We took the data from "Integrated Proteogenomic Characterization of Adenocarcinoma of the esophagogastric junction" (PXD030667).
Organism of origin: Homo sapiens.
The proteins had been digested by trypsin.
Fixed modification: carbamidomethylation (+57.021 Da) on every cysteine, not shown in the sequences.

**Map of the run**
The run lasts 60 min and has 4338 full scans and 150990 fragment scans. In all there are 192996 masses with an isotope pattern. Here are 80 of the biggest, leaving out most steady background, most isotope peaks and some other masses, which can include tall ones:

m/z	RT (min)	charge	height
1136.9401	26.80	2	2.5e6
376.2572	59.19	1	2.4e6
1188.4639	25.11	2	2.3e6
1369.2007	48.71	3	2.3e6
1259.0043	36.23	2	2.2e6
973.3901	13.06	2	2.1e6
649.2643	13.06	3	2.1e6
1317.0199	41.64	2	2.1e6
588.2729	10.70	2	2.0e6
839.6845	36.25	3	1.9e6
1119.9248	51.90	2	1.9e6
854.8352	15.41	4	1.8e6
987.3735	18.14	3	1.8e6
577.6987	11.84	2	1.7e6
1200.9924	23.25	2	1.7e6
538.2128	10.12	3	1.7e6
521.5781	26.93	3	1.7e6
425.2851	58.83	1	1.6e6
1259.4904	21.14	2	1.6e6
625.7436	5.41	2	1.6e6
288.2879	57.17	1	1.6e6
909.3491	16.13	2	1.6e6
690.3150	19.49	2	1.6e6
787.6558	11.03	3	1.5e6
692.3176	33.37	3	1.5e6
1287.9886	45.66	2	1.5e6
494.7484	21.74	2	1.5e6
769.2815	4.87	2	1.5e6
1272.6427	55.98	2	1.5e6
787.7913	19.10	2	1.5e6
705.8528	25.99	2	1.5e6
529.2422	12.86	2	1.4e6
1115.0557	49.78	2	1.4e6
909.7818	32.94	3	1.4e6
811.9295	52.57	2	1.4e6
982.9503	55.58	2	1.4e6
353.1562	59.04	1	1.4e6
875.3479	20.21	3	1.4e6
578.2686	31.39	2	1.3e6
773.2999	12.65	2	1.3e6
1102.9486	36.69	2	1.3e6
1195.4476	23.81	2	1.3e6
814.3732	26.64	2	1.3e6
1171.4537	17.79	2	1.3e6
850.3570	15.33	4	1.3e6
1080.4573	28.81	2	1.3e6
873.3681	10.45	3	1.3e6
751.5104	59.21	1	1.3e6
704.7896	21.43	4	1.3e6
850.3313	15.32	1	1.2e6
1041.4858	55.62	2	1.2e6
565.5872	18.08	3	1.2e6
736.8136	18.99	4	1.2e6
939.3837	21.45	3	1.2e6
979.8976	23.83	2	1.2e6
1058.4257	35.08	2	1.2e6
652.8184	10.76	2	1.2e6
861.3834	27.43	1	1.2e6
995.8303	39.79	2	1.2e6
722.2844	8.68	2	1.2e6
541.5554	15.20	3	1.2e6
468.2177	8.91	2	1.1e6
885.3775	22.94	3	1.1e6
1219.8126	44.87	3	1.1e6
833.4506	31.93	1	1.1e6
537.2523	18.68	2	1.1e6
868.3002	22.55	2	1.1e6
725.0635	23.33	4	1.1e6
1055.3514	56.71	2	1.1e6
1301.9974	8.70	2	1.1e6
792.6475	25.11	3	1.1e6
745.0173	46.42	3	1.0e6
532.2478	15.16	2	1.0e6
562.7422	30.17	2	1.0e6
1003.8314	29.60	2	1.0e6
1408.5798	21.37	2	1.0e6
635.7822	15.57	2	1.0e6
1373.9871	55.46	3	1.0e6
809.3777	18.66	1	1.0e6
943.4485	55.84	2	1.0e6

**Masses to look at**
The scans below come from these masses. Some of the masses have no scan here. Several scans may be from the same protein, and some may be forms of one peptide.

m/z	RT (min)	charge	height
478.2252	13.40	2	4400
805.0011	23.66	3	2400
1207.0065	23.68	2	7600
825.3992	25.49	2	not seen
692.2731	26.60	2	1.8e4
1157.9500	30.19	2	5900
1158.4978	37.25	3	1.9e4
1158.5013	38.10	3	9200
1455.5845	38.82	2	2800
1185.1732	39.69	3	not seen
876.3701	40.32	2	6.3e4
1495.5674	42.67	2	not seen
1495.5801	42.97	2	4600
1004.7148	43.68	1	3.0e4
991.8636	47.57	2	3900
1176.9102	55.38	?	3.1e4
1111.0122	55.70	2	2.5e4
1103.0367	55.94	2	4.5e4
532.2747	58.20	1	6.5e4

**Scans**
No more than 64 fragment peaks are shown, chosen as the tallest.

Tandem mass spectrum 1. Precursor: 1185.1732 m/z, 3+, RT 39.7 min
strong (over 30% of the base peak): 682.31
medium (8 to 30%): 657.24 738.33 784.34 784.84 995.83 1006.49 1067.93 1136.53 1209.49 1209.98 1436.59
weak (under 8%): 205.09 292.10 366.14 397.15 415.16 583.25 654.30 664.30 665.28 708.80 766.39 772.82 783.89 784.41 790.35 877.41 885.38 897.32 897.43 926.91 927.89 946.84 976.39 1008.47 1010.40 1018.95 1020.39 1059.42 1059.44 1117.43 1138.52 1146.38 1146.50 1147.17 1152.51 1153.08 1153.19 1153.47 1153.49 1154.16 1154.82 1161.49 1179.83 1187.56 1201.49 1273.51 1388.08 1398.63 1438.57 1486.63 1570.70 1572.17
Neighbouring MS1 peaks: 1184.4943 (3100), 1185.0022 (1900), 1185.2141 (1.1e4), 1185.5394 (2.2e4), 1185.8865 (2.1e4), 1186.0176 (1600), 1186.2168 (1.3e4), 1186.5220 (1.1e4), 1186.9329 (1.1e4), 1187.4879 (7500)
Peak assignments: y9 at 1006.49; y15^2 at 885.38; y18^2 at 1067.93; y21^2 at 1209.49; y22^2 at 1273.51; y24^2 at 1388.08; y25^2 at 1436.59; b5 at 415.16; b7 at 583.25; b8 at 682.31; b11 at 1008.47; b12 at 1136.53; y16-H3PO4^2 at 926.91; y17-H2O^2 at 1010.40; y18-H3PO4^2 at 1018.95; y18-NH3^2 at 1059.42; b5-H2O at 397.15; b8-H2O at 664.30; b8-NH3 at 665.28; precursor-H3PO4^3 at 1152.51; y21^2 13C at 1209.98
ID: GGQGDPAVPTQQPADPST(+79.97)PEQQNS(+79.97)PSGSEQFVR
Confidence in the match: 65%
Not ruled out: GGQGDPAVPTQQPADPS(+79.97)TPEQQNS(+79.97)PSGSEQFVR, probability 20%
From: Zinc finger protein 185 (ZNF185, O15231)

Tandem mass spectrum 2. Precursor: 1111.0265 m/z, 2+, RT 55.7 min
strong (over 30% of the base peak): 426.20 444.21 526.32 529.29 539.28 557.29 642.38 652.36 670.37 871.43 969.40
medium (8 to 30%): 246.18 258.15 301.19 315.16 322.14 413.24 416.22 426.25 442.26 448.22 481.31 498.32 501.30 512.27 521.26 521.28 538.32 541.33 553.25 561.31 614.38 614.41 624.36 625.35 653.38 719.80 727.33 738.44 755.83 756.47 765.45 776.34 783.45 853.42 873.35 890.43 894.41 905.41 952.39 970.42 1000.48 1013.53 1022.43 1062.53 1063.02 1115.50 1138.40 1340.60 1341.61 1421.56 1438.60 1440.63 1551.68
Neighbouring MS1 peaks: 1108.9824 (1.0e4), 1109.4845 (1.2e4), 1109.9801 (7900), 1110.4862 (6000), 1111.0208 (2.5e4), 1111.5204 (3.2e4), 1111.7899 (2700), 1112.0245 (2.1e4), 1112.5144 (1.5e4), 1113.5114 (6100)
Peak assignments: y3 at 301.19; y4 at 448.22; y5 at 561.31; y9 at 969.40; y13 at 1438.60; y13^2 at 719.80; y14 at 1551.68; y14^2 at 776.34; b3 at 258.15; b4 at 315.16; b5 at 444.21; b6 at 557.29; b7 at 670.37; b8 at 783.45; y9-H3PO4 at 871.43; y9-CH4SO at 905.41; y9-NH3 at 952.39; y10-H3PO4 at 1000.48; y13-H3PO4 at 1340.60; y13-NH3 at 1421.56; b5-H2O at 426.20; b6-H2O at 539.28; b7-H2O at 652.36; b8-H2O at 765.45; a6 at 529.29; a7 at 642.38; y13-H3PO4 13C at 1341.61
ID: SGLGELILPENEPGSS(+79.97)IM(+15.99)PGK
Confidence in the match: 55%
Not ruled out: SGLGELILPENEPGS(+79.97)SIM(+15.99)PGK, probability 45%
From: Fumarate hydratase, mitochondrial (FH, P07954)

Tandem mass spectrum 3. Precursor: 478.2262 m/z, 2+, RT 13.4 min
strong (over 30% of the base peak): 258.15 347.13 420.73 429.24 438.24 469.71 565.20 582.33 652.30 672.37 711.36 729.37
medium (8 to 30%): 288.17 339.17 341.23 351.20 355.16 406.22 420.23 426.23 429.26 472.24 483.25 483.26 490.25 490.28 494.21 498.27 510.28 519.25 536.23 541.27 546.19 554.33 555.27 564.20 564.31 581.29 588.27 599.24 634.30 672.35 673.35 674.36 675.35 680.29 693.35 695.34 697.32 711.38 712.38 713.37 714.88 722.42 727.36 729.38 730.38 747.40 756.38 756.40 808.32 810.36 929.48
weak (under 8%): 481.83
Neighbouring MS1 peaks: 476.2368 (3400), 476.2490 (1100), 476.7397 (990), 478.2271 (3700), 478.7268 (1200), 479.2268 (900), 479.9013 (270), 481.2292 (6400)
Peak assignments: nothing assigned
ID: not identified

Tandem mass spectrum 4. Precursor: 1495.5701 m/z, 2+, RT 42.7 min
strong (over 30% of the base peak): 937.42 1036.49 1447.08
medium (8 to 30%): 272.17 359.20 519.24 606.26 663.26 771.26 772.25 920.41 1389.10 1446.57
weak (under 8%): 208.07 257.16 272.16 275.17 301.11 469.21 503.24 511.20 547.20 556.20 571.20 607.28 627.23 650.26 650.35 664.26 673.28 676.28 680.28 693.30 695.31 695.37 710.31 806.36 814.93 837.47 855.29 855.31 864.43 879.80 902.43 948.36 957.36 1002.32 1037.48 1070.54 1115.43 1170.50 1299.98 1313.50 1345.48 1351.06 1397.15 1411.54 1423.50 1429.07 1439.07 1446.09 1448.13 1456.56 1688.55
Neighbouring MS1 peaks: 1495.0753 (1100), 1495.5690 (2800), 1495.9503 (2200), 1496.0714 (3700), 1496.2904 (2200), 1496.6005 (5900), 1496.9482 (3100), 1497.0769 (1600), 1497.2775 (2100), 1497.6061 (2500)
Peak assignments: y2 at 275.17; y4 at 519.24; y5 at 606.26; y6 at 693.30; y8 at 937.42; y9 at 1036.49; b7 at 771.26; y6-NH3 at 676.28; y8-NH3 at 920.41; b7-H3PO4 at 673.28; precursor-H3PO4^2 at 1446.57; int. PFSSDE at 663.26; precursor-H3PO4^2 13C at 1447.08
ID: RS(+79.97)STSGDT(+79.97)EEEEEEEVVPFSSDEQK
Confidence in the match: 25%
Not ruled out: RSS(+79.97)TSGDT(+79.97)EEEEEEEVVPFSSDEQK, probability 25%; RSSTS(+79.97)GDT(+79.97)EEEEEEEVVPFSSDEQK, probability 25%; RSST(+79.97)SGDT(+79.97)EEEEEEEVVPFSSDEQK, probability 10%
From: Zinc finger protein 185 (ZNF185, O15231)

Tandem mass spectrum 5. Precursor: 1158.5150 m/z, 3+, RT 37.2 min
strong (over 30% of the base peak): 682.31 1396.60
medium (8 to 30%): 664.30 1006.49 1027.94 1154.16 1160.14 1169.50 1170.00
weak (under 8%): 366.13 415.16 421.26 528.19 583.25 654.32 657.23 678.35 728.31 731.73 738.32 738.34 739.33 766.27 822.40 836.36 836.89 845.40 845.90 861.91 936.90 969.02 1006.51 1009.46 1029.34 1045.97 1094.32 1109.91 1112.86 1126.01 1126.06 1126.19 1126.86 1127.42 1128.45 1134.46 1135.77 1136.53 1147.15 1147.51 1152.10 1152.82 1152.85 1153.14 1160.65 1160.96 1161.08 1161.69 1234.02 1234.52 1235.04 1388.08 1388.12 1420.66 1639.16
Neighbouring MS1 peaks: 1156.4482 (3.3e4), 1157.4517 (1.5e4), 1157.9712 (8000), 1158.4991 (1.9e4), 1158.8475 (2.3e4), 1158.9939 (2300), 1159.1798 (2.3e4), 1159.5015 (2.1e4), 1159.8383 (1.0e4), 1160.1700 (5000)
Peak assignments: y3 at 421.26; y5 at 678.35; y7 at 822.40; y9 at 1006.49; y18^2 at 1027.94; y21^2 at 1169.50; y25^2 at 1396.60; b5 at 415.16; b7 at 583.25; b8 at 682.31; b12 at 1136.53; y25-NH3^2 at 1388.08; b8-H2O at 664.30; a8 at 654.32; precursor-NH3^3 at 1152.85; y21^2 13C at 1170.00
ID: GGQGDPAVPTQQPADPSTPEQQNS(+79.97)PSGSEQFVR
Confidence in the match: 65%
Not ruled out: GGQGDPAVPTQQPADPST(+79.97)PEQQNSPSGSEQFVR, probability 15%; GGQGDPAVPTQQPADPS(+79.97)TPEQQNSPSGSEQFVR, probability 10%
From: Zinc finger protein 185 (ZNF185, O15231)

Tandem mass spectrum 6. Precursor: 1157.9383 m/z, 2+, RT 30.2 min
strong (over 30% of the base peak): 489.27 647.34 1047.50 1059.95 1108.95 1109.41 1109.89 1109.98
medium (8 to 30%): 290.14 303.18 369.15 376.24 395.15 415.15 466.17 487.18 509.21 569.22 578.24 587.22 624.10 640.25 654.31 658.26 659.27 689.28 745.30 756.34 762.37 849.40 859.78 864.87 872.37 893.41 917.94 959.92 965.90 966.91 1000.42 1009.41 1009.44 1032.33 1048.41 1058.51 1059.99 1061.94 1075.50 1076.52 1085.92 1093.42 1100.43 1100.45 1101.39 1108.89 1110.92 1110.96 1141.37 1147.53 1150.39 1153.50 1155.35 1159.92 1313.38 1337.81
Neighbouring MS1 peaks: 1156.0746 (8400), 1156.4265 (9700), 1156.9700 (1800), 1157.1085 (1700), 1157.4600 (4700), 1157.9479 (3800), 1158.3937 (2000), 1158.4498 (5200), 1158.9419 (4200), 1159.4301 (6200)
Peak assignments: y2 at 303.18; y4 at 489.27; y6 at 647.34; y7 at 762.37; y8 at 849.40; y10 at 1047.50; y20-H3PO4^2 at 959.92; b8-H3PO4 at 745.30; precursor-H3PO4^2 at 1108.95
ID: MS(+79.97)PMGTASGSNS(+79.97)PTSDSASVQR
Confidence in the match: 35%
Not ruled out: MSPMGTAS(+79.97)GSNS(+79.97)PTSDSASVQR, probability 20%; MSPMGTASGS(+79.97)NS(+79.97)PTSDSASVQR, probability 15%; MSPMGT(+79.97)ASGSNS(+79.97)PTSDSASVQR, probability 10%
From: AN1-type zinc finger protein 5 (ZFAND5, O76080)

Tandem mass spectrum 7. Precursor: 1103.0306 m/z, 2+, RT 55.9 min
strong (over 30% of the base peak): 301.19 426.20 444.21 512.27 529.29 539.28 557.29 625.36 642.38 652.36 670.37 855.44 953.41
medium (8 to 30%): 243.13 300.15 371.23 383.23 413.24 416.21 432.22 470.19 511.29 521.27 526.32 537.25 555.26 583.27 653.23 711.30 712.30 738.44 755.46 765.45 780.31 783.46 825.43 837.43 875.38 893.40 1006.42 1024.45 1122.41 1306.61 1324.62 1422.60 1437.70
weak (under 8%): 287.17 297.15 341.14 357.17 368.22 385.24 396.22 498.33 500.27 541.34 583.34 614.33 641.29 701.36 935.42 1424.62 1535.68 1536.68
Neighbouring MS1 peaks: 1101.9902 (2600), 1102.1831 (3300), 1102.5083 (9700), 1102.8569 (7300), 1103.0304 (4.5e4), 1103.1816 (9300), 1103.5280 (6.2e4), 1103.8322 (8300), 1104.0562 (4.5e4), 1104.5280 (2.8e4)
Peak assignments: y3 at 301.19; y4 at 432.22; y6 at 712.30; y9 at 953.41; y13 at 1422.60; y14 at 1535.68; b5 at 444.21; b6 at 557.29; b7 at 670.37; b8 at 783.46; y6-H3PO4 at 614.33; y7-H3PO4 at 701.36; y9-H3PO4 at 855.44; y13-H3PO4 at 1324.62; y14-H3PO4 at 1437.70; b4-H2O at 297.15; b5-H2O at 426.20; b6-H2O at 539.28; b7-H2O at 652.36; b8-H2O at 765.45; a5 at 416.21; a6 at 529.29; a7 at 642.38; a8 at 755.46; int. EL at 243.13; int. LGE at 300.15; int. PEN at 341.14; int. GLGE at 357.17; int. LGEL at 413.24; int. PENE at 470.19; int. PGSS(+79.97)IM at 653.23; y14 13C at 1536.68
ID: SGLGELILPENEPGSS(+79.97)IMPGK
Confidence in the match: 85%
Not ruled out: SGLGELILPENEPGS(+79.97)SIMPGK, probability 5%
From: Fumarate hydratase, mitochondrial (FH, P07954)

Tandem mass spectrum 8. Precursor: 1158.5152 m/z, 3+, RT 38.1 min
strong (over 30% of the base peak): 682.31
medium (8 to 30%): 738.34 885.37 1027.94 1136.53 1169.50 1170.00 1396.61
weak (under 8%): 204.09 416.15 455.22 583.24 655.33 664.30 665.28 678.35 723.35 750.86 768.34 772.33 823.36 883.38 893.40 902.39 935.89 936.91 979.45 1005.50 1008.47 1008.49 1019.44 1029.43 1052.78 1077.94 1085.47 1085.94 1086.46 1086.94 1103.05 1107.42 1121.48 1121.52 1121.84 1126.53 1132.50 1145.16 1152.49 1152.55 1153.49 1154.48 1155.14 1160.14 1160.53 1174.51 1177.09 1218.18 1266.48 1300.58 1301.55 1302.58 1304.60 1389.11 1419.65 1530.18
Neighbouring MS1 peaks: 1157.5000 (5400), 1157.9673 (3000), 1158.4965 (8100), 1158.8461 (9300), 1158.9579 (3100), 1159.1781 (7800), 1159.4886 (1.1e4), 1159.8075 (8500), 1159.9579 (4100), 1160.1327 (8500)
Peak assignments: y5 at 678.35; y9 at 1086.46; y13^2 at 772.33; y15^2 at 885.37; y16^2 at 935.89; y18^2 at 1027.94; y21^2 at 1169.50; y25^2 at 1396.61; y28^2 at 1530.18; b7 at 583.24; b8 at 682.31; b11 at 1008.47; b12 at 1136.53; b14 at 1304.60; b15 at 1419.65; y13-H3PO4^2 at 723.35; y18-NH3^2 at 1019.44; b8-H2O at 664.30; b8-NH3 at 665.28; precursor-H2O^3 at 1152.49; y21^2 13C at 1170.00
ID: GGQGDPAVPTQQPADPSTPEQQNSPSGS(+79.97)EQFVR
Confidence in the match: 55%
Not ruled out: GGQGDPAVPTQQPADPSTPEQQNSPS(+79.97)GSEQFVR, probability 30%
From: Zinc finger protein 185 (ZNF185, O15231)

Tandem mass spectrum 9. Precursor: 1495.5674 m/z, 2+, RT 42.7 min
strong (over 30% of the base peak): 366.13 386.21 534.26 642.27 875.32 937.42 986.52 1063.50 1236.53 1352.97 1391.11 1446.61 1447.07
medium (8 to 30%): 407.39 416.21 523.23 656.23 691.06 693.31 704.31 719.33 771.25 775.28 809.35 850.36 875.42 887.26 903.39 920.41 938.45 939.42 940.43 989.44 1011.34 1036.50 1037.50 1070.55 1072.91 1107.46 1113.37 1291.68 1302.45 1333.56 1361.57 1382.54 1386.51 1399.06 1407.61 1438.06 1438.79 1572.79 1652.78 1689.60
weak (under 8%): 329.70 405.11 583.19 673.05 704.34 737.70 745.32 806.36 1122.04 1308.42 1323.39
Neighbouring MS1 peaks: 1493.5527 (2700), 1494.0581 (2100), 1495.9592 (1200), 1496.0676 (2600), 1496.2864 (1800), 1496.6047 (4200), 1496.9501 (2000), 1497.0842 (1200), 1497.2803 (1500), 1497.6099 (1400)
Peak assignments: y6 at 693.31; y8 at 937.42; y9 at 1036.50; b6 at 656.23; b7 at 771.25; y3-H2O at 386.21; y8-NH3 at 920.41; precursor-H3PO4^2 at 1446.61
ID: RS(+79.97)STSGDT(+79.97)EEEEEEEVVPFSSDEQK
Confidence in the match: 10%
Not ruled out: RSS(+79.97)TSGDT(+79.97)EEEEEEEVVPFSSDEQK, probability 10%; RSSTS(+79.97)GDT(+79.97)EEEEEEEVVPFSSDEQK, probability 10%; RSST(+79.97)SGDT(+79.97)EEEEEEEVVPFSSDEQK, probability 5%
From: Zinc finger protein 185 (ZNF185, O15231), if the peptide is right

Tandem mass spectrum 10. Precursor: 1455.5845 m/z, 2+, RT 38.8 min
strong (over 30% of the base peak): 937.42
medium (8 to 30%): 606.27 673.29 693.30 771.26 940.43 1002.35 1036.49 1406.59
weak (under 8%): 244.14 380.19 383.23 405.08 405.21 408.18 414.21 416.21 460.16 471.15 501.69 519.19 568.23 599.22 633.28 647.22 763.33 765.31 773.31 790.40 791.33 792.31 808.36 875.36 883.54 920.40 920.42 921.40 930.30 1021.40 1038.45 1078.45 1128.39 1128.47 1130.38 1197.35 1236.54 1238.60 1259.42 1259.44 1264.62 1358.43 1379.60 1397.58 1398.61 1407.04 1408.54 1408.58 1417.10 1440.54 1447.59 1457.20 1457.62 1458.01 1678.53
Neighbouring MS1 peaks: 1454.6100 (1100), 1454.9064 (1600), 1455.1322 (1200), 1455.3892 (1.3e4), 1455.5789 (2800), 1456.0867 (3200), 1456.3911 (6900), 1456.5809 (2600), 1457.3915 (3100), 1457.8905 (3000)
Peak assignments: y5 at 606.27; y6 at 693.30; y8 at 937.42; y9 at 1036.49; y11 at 1264.62; b2 at 244.14; b5 at 599.22; b7 at 771.26; b10 at 1130.38; b11 at 1259.44; y8-NH3 at 920.40; b4-H3PO4 at 414.21; b7-H3PO4 at 673.29; precursor-H3PO4^2 at 1406.59; int. SDEQ at 460.16
ID: RSS(+79.97)TSGDTEEEEEEEVVPFSSDEQK
Confidence in the match: 40%
Not ruled out: RSSTS(+79.97)GDTEEEEEEEVVPFSSDEQK, probability 25%; RSST(+79.97)SGDTEEEEEEEVVPFSSDEQK, probability 15%; RS(+79.97)STSGDTEEEEEEEVVPFSSDEQK, probability 10%
From: Zinc finger protein 185 (ZNF185, O15231)

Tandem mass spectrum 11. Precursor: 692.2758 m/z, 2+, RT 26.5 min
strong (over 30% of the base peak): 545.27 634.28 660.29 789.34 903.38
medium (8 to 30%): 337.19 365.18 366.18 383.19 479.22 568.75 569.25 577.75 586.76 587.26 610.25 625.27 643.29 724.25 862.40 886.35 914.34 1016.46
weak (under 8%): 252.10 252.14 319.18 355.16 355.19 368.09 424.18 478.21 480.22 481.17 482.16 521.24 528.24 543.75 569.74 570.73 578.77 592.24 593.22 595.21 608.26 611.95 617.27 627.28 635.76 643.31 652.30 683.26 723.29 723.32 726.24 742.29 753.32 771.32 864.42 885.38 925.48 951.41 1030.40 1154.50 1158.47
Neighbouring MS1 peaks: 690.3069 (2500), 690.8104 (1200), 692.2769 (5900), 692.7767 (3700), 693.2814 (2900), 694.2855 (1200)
Peak assignments: y3 at 319.18; y5 at 545.27; y6 at 660.29; y7 at 789.34; y8 at 903.38; y9 at 1016.46; y10^2 at 592.24; b3 at 368.09; b4 at 481.17; b5 at 595.21; b6 at 724.25; y5-NH3 at 528.24; y7-H2O at 771.32; y8-NH3 at 886.35; y11-H3PO4^2 at 586.76; b4-H3PO4 at 383.19; precursor-H3PO4^2 at 643.29; precursor-H2O^2 at 683.26; int. SS(+79.97)LN at 482.16; y11-H3PO4^2 13C at 587.26
ID: (+42.01)-ASS(+79.97)LNEDPEGSR
Confidence in the match: 50%
Not ruled out: (+42.01)-AS(+79.97)SLNEDPEGSR, probability 45%
From: ADP-ribose glycohydrolase OARD1 (OARD1, Q9Y530)

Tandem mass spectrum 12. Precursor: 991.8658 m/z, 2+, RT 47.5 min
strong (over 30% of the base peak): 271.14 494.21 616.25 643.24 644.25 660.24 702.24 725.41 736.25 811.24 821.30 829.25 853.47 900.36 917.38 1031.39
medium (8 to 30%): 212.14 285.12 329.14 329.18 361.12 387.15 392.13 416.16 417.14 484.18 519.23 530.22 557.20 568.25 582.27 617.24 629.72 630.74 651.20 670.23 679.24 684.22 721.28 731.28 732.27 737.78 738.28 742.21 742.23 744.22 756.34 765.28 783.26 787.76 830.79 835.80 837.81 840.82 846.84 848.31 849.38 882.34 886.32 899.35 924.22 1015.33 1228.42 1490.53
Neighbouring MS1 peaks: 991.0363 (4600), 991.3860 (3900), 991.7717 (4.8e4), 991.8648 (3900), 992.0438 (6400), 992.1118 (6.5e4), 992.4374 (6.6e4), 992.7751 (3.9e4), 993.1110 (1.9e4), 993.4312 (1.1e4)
Peak assignments: y5 at 494.21; b7 at 742.23; b8 at 829.25; b9 at 1015.33; b5-H3PO4 at 416.16; b7-H3PO4 at 644.25; b8-H3PO4 at 731.28; b8-H2O at 811.24; b9-H3PO4 at 917.38; b10-H3PO4 at 1031.39; int. PMSWN at 616.25
ID: SGAMS(+79.97)PMSWNSDASTSEAS
Confidence in the match: 65%
Not ruled out: S(+79.97)GAMSPMSWNSDASTSEAS, probability 25%
From: FAS-associated death domain protein (FADD, Q13158)

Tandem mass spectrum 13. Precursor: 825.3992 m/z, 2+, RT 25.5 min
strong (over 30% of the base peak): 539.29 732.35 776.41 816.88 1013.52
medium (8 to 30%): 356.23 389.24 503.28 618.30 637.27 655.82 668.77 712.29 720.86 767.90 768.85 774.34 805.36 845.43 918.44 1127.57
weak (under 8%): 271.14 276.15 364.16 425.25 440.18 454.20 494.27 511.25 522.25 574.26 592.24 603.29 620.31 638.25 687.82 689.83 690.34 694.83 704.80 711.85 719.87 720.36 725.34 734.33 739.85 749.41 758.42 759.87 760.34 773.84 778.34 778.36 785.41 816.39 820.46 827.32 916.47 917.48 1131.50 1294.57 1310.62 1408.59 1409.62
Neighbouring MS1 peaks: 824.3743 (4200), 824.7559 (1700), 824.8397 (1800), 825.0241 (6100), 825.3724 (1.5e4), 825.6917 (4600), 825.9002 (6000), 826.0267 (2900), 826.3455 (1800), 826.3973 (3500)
Peak assignments: y2 at 276.15; y3 at 389.24; y4 at 503.28; y5 at 618.30; y6 at 732.35; y7 at 845.43; y8 at 916.47; y9 at 1013.52; y10 at 1127.57; y11 at 1294.57; y12 at 1408.59; y12^2 at 704.80; y13^2 at 768.85; b3 at 356.23; b5 at 637.27; b6 at 734.33; b7 at 805.36; b8 at 918.44; b10^2 at 574.26; b12^2 at 687.82; y12-H3PO4 at 1310.62; y12-H3PO4^2 at 655.82; y13-H3PO4^2 at 719.87; y13-NH3^2 at 760.34; b4-H3PO4 at 425.25; b5-H3PO4 at 539.29; b8-H3PO4 at 820.46; precursor-H3PO4^2 at 776.41; precursor-H2O^2 at 816.39; precursor-NH3^2 at 816.88; int. PALND at 511.25; y13-H3PO4^2 13C at 720.36
ID: IKNS(+79.97)NPALNDNLEK
Confidence in the match: 99%
Not ruled out: n/a
From: Chloride intracellular channel protein 1 (CLIC1, O00299)

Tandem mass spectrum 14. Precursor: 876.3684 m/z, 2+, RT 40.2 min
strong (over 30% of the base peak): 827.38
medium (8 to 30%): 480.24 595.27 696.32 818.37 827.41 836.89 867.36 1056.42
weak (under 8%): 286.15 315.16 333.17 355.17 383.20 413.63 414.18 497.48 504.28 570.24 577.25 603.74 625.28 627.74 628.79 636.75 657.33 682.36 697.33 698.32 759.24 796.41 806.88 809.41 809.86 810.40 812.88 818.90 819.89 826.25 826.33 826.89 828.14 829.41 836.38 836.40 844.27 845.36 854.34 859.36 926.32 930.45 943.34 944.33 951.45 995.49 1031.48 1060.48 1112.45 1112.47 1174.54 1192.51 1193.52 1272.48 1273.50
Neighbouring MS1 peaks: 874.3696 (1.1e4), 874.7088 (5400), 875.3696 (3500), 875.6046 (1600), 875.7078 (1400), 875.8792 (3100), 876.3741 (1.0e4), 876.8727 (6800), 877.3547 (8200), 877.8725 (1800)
Peak assignments: y4 at 480.24; y5 at 595.27; y6 at 696.32; y7 at 809.41; y9 at 995.49; b2 at 286.15; b7 at 844.27; b8 at 943.34; b9 at 1056.42; b11 at 1272.48; b11^2 at 636.75; y3-H2O at 315.16; y5-H2O at 577.25; b3-H3PO4 at 355.17; b7-H2O at 826.25; b7-H2O^2 at 413.63; b8-H3PO4 at 845.36; b8-NH3 at 926.32; b10-H2O^2 at 570.24; b11-H2O^2 at 627.74; precursor-H3PO4^2 at 827.38; precursor-H2O^2 at 867.36
ID: RES(+79.97)CGSSVLTDFEGK
Confidence in the match: 75%
Not ruled out: RESCGS(+79.97)SVLTDFEGK, probability 20%
From: Zinc finger protein 185 (ZNF185, O15231)

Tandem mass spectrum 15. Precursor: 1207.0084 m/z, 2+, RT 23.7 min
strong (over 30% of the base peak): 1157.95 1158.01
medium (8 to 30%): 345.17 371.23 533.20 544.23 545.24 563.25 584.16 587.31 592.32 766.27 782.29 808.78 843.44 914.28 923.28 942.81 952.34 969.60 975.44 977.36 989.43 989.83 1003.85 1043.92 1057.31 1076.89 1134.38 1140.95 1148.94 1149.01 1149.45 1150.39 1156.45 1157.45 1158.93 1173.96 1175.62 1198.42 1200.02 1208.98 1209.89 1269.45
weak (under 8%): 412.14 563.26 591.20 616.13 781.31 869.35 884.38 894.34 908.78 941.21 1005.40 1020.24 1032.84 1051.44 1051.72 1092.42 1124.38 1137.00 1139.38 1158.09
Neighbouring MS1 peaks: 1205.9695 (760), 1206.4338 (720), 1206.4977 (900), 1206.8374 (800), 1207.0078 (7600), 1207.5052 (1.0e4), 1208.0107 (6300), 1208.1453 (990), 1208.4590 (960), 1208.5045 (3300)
Peak assignments: y7 at 843.44; b5 at 587.31; b7 at 869.35; precursor-H3PO4^2 at 1158.01
ID: TLRESDS(+79.97)AEGDEAESPEQQVR
Confidence in the match: 35%
Not ruled out: TLRES(+79.97)DSAEGDEAESPEQQVR, probability 15%; T(+79.97)LRESDSAEGDEAESPEQQVR, probability 5%
From: DENN domain-containing protein 1A (DENND1A, Q8TEH3), if the peptide is right

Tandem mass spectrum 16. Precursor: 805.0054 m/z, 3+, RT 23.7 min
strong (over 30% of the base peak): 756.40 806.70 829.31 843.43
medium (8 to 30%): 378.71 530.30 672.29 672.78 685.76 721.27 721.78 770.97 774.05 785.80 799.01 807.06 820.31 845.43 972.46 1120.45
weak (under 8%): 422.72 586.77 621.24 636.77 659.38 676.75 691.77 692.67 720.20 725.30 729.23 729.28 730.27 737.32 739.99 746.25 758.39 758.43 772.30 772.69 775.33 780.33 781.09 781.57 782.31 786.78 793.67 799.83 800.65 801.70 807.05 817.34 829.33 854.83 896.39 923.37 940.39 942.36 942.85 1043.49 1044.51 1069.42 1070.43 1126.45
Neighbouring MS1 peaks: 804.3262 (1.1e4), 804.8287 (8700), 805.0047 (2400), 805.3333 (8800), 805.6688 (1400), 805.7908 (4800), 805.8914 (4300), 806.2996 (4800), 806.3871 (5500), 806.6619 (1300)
Peak assignments: y4 at 530.30; y6 at 756.40; y6^2 at 378.71; y7 at 843.43; y8 at 972.46; y10^2 at 586.77; y13^2 at 737.32; b6 at 782.31; b8 at 940.39; b9 at 1069.42; b10 at 1126.45; b11^2 at 621.24; b12^2 at 685.76; b13^2 at 721.27; b14^2 at 785.80; b15^2 at 829.31; b17^2 at 942.36; b19^2 at 1070.43; b12-H3PO4^2 at 636.77; b12-H2O^2 at 676.75; b13-H3PO4^2 at 672.29; b15-H3PO4^2 at 780.33; b15-H2O^2 at 820.31; precursor-H2O^3 at 799.01; b13^2 13C at 721.78
ID: T(+79.97)LRESDSAEGDEAESPEQQVR
Confidence in the match: 45%
Not ruled out: TLRES(+79.97)DSAEGDEAESPEQQVR, probability 40%; TLRESDS(+79.97)AEGDEAESPEQQVR, probability 10%
From: DENN domain-containing protein 1A (DENND1A, Q8TEH3)

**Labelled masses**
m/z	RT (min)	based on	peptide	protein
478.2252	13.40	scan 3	unknown	-
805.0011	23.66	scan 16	T(+79.97)LRESDSAEGDEAESPEQQVR (site uncertain)	DENND1A
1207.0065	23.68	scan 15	TLRESDS(+79.97)AEGDEAESPEQQVR (only a guess)	DENND1A, if the peptide is right
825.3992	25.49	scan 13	IKNS(+79.97)NPALNDNLEK	CLIC1
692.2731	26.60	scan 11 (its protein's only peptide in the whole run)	(+42.01)-ASS(+79.97)LNEDPEGSR (site uncertain)	OARD1 (rests on one peptide)
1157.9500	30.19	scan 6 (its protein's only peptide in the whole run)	MS(+79.97)PMGTASGSNS(+79.97)PTSDSASVQR (site uncertain)	ZFAND5 (rests on one peptide)
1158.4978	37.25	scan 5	GGQGDPAVPTQQPADPSTPEQQNS(+79.97)PSGSEQFVR (site uncertain)	ZNF185
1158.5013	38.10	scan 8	GGQGDPAVPTQQPADPSTPEQQNSPSGS(+79.97)EQFVR (site uncertain)	ZNF185
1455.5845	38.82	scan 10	RSS(+79.97)TSGDTEEEEEEEVVPFSSDEQK (site uncertain)	ZNF185
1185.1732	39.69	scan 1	GGQGDPAVPTQQPADPST(+79.97)PEQQNS(+79.97)PSGSEQFVR (site uncertain)	ZNF185
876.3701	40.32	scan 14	RES(+79.97)CGSSVLTDFEGK (site uncertain)	ZNF185
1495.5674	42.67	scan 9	RS(+79.97)STSGDT(+79.97)EEEEEEEVVPFSSDEQK (only a guess)	ZNF185, if the peptide is right
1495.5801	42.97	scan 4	RS(+79.97)STSGDT(+79.97)EEEEEEEVVPFSSDEQK (site uncertain)	ZNF185
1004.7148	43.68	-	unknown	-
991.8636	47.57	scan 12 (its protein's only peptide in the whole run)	SGAMS(+79.97)PMSWNSDASTSEAS (site uncertain)	FADD (rests on one peptide)
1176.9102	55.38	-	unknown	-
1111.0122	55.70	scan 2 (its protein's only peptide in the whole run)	SGLGELILPENEPGSS(+79.97)IM(+15.99)PGK (site uncertain)	FH (rests on one peptide)
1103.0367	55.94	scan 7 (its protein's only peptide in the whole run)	SGLGELILPENEPGSS(+79.97)IMPGK (site uncertain)	FH (rests on one peptide)
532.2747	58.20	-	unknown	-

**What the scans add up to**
- Scans 1, 4, 5, 8, 10 and 14: 3 peptides of Zinc finger protein 185 (ZNF185, O15231). These scans cover residues 151-175, 463-477 and 496-528 of its 689 residues. Scan 9 may belong here too.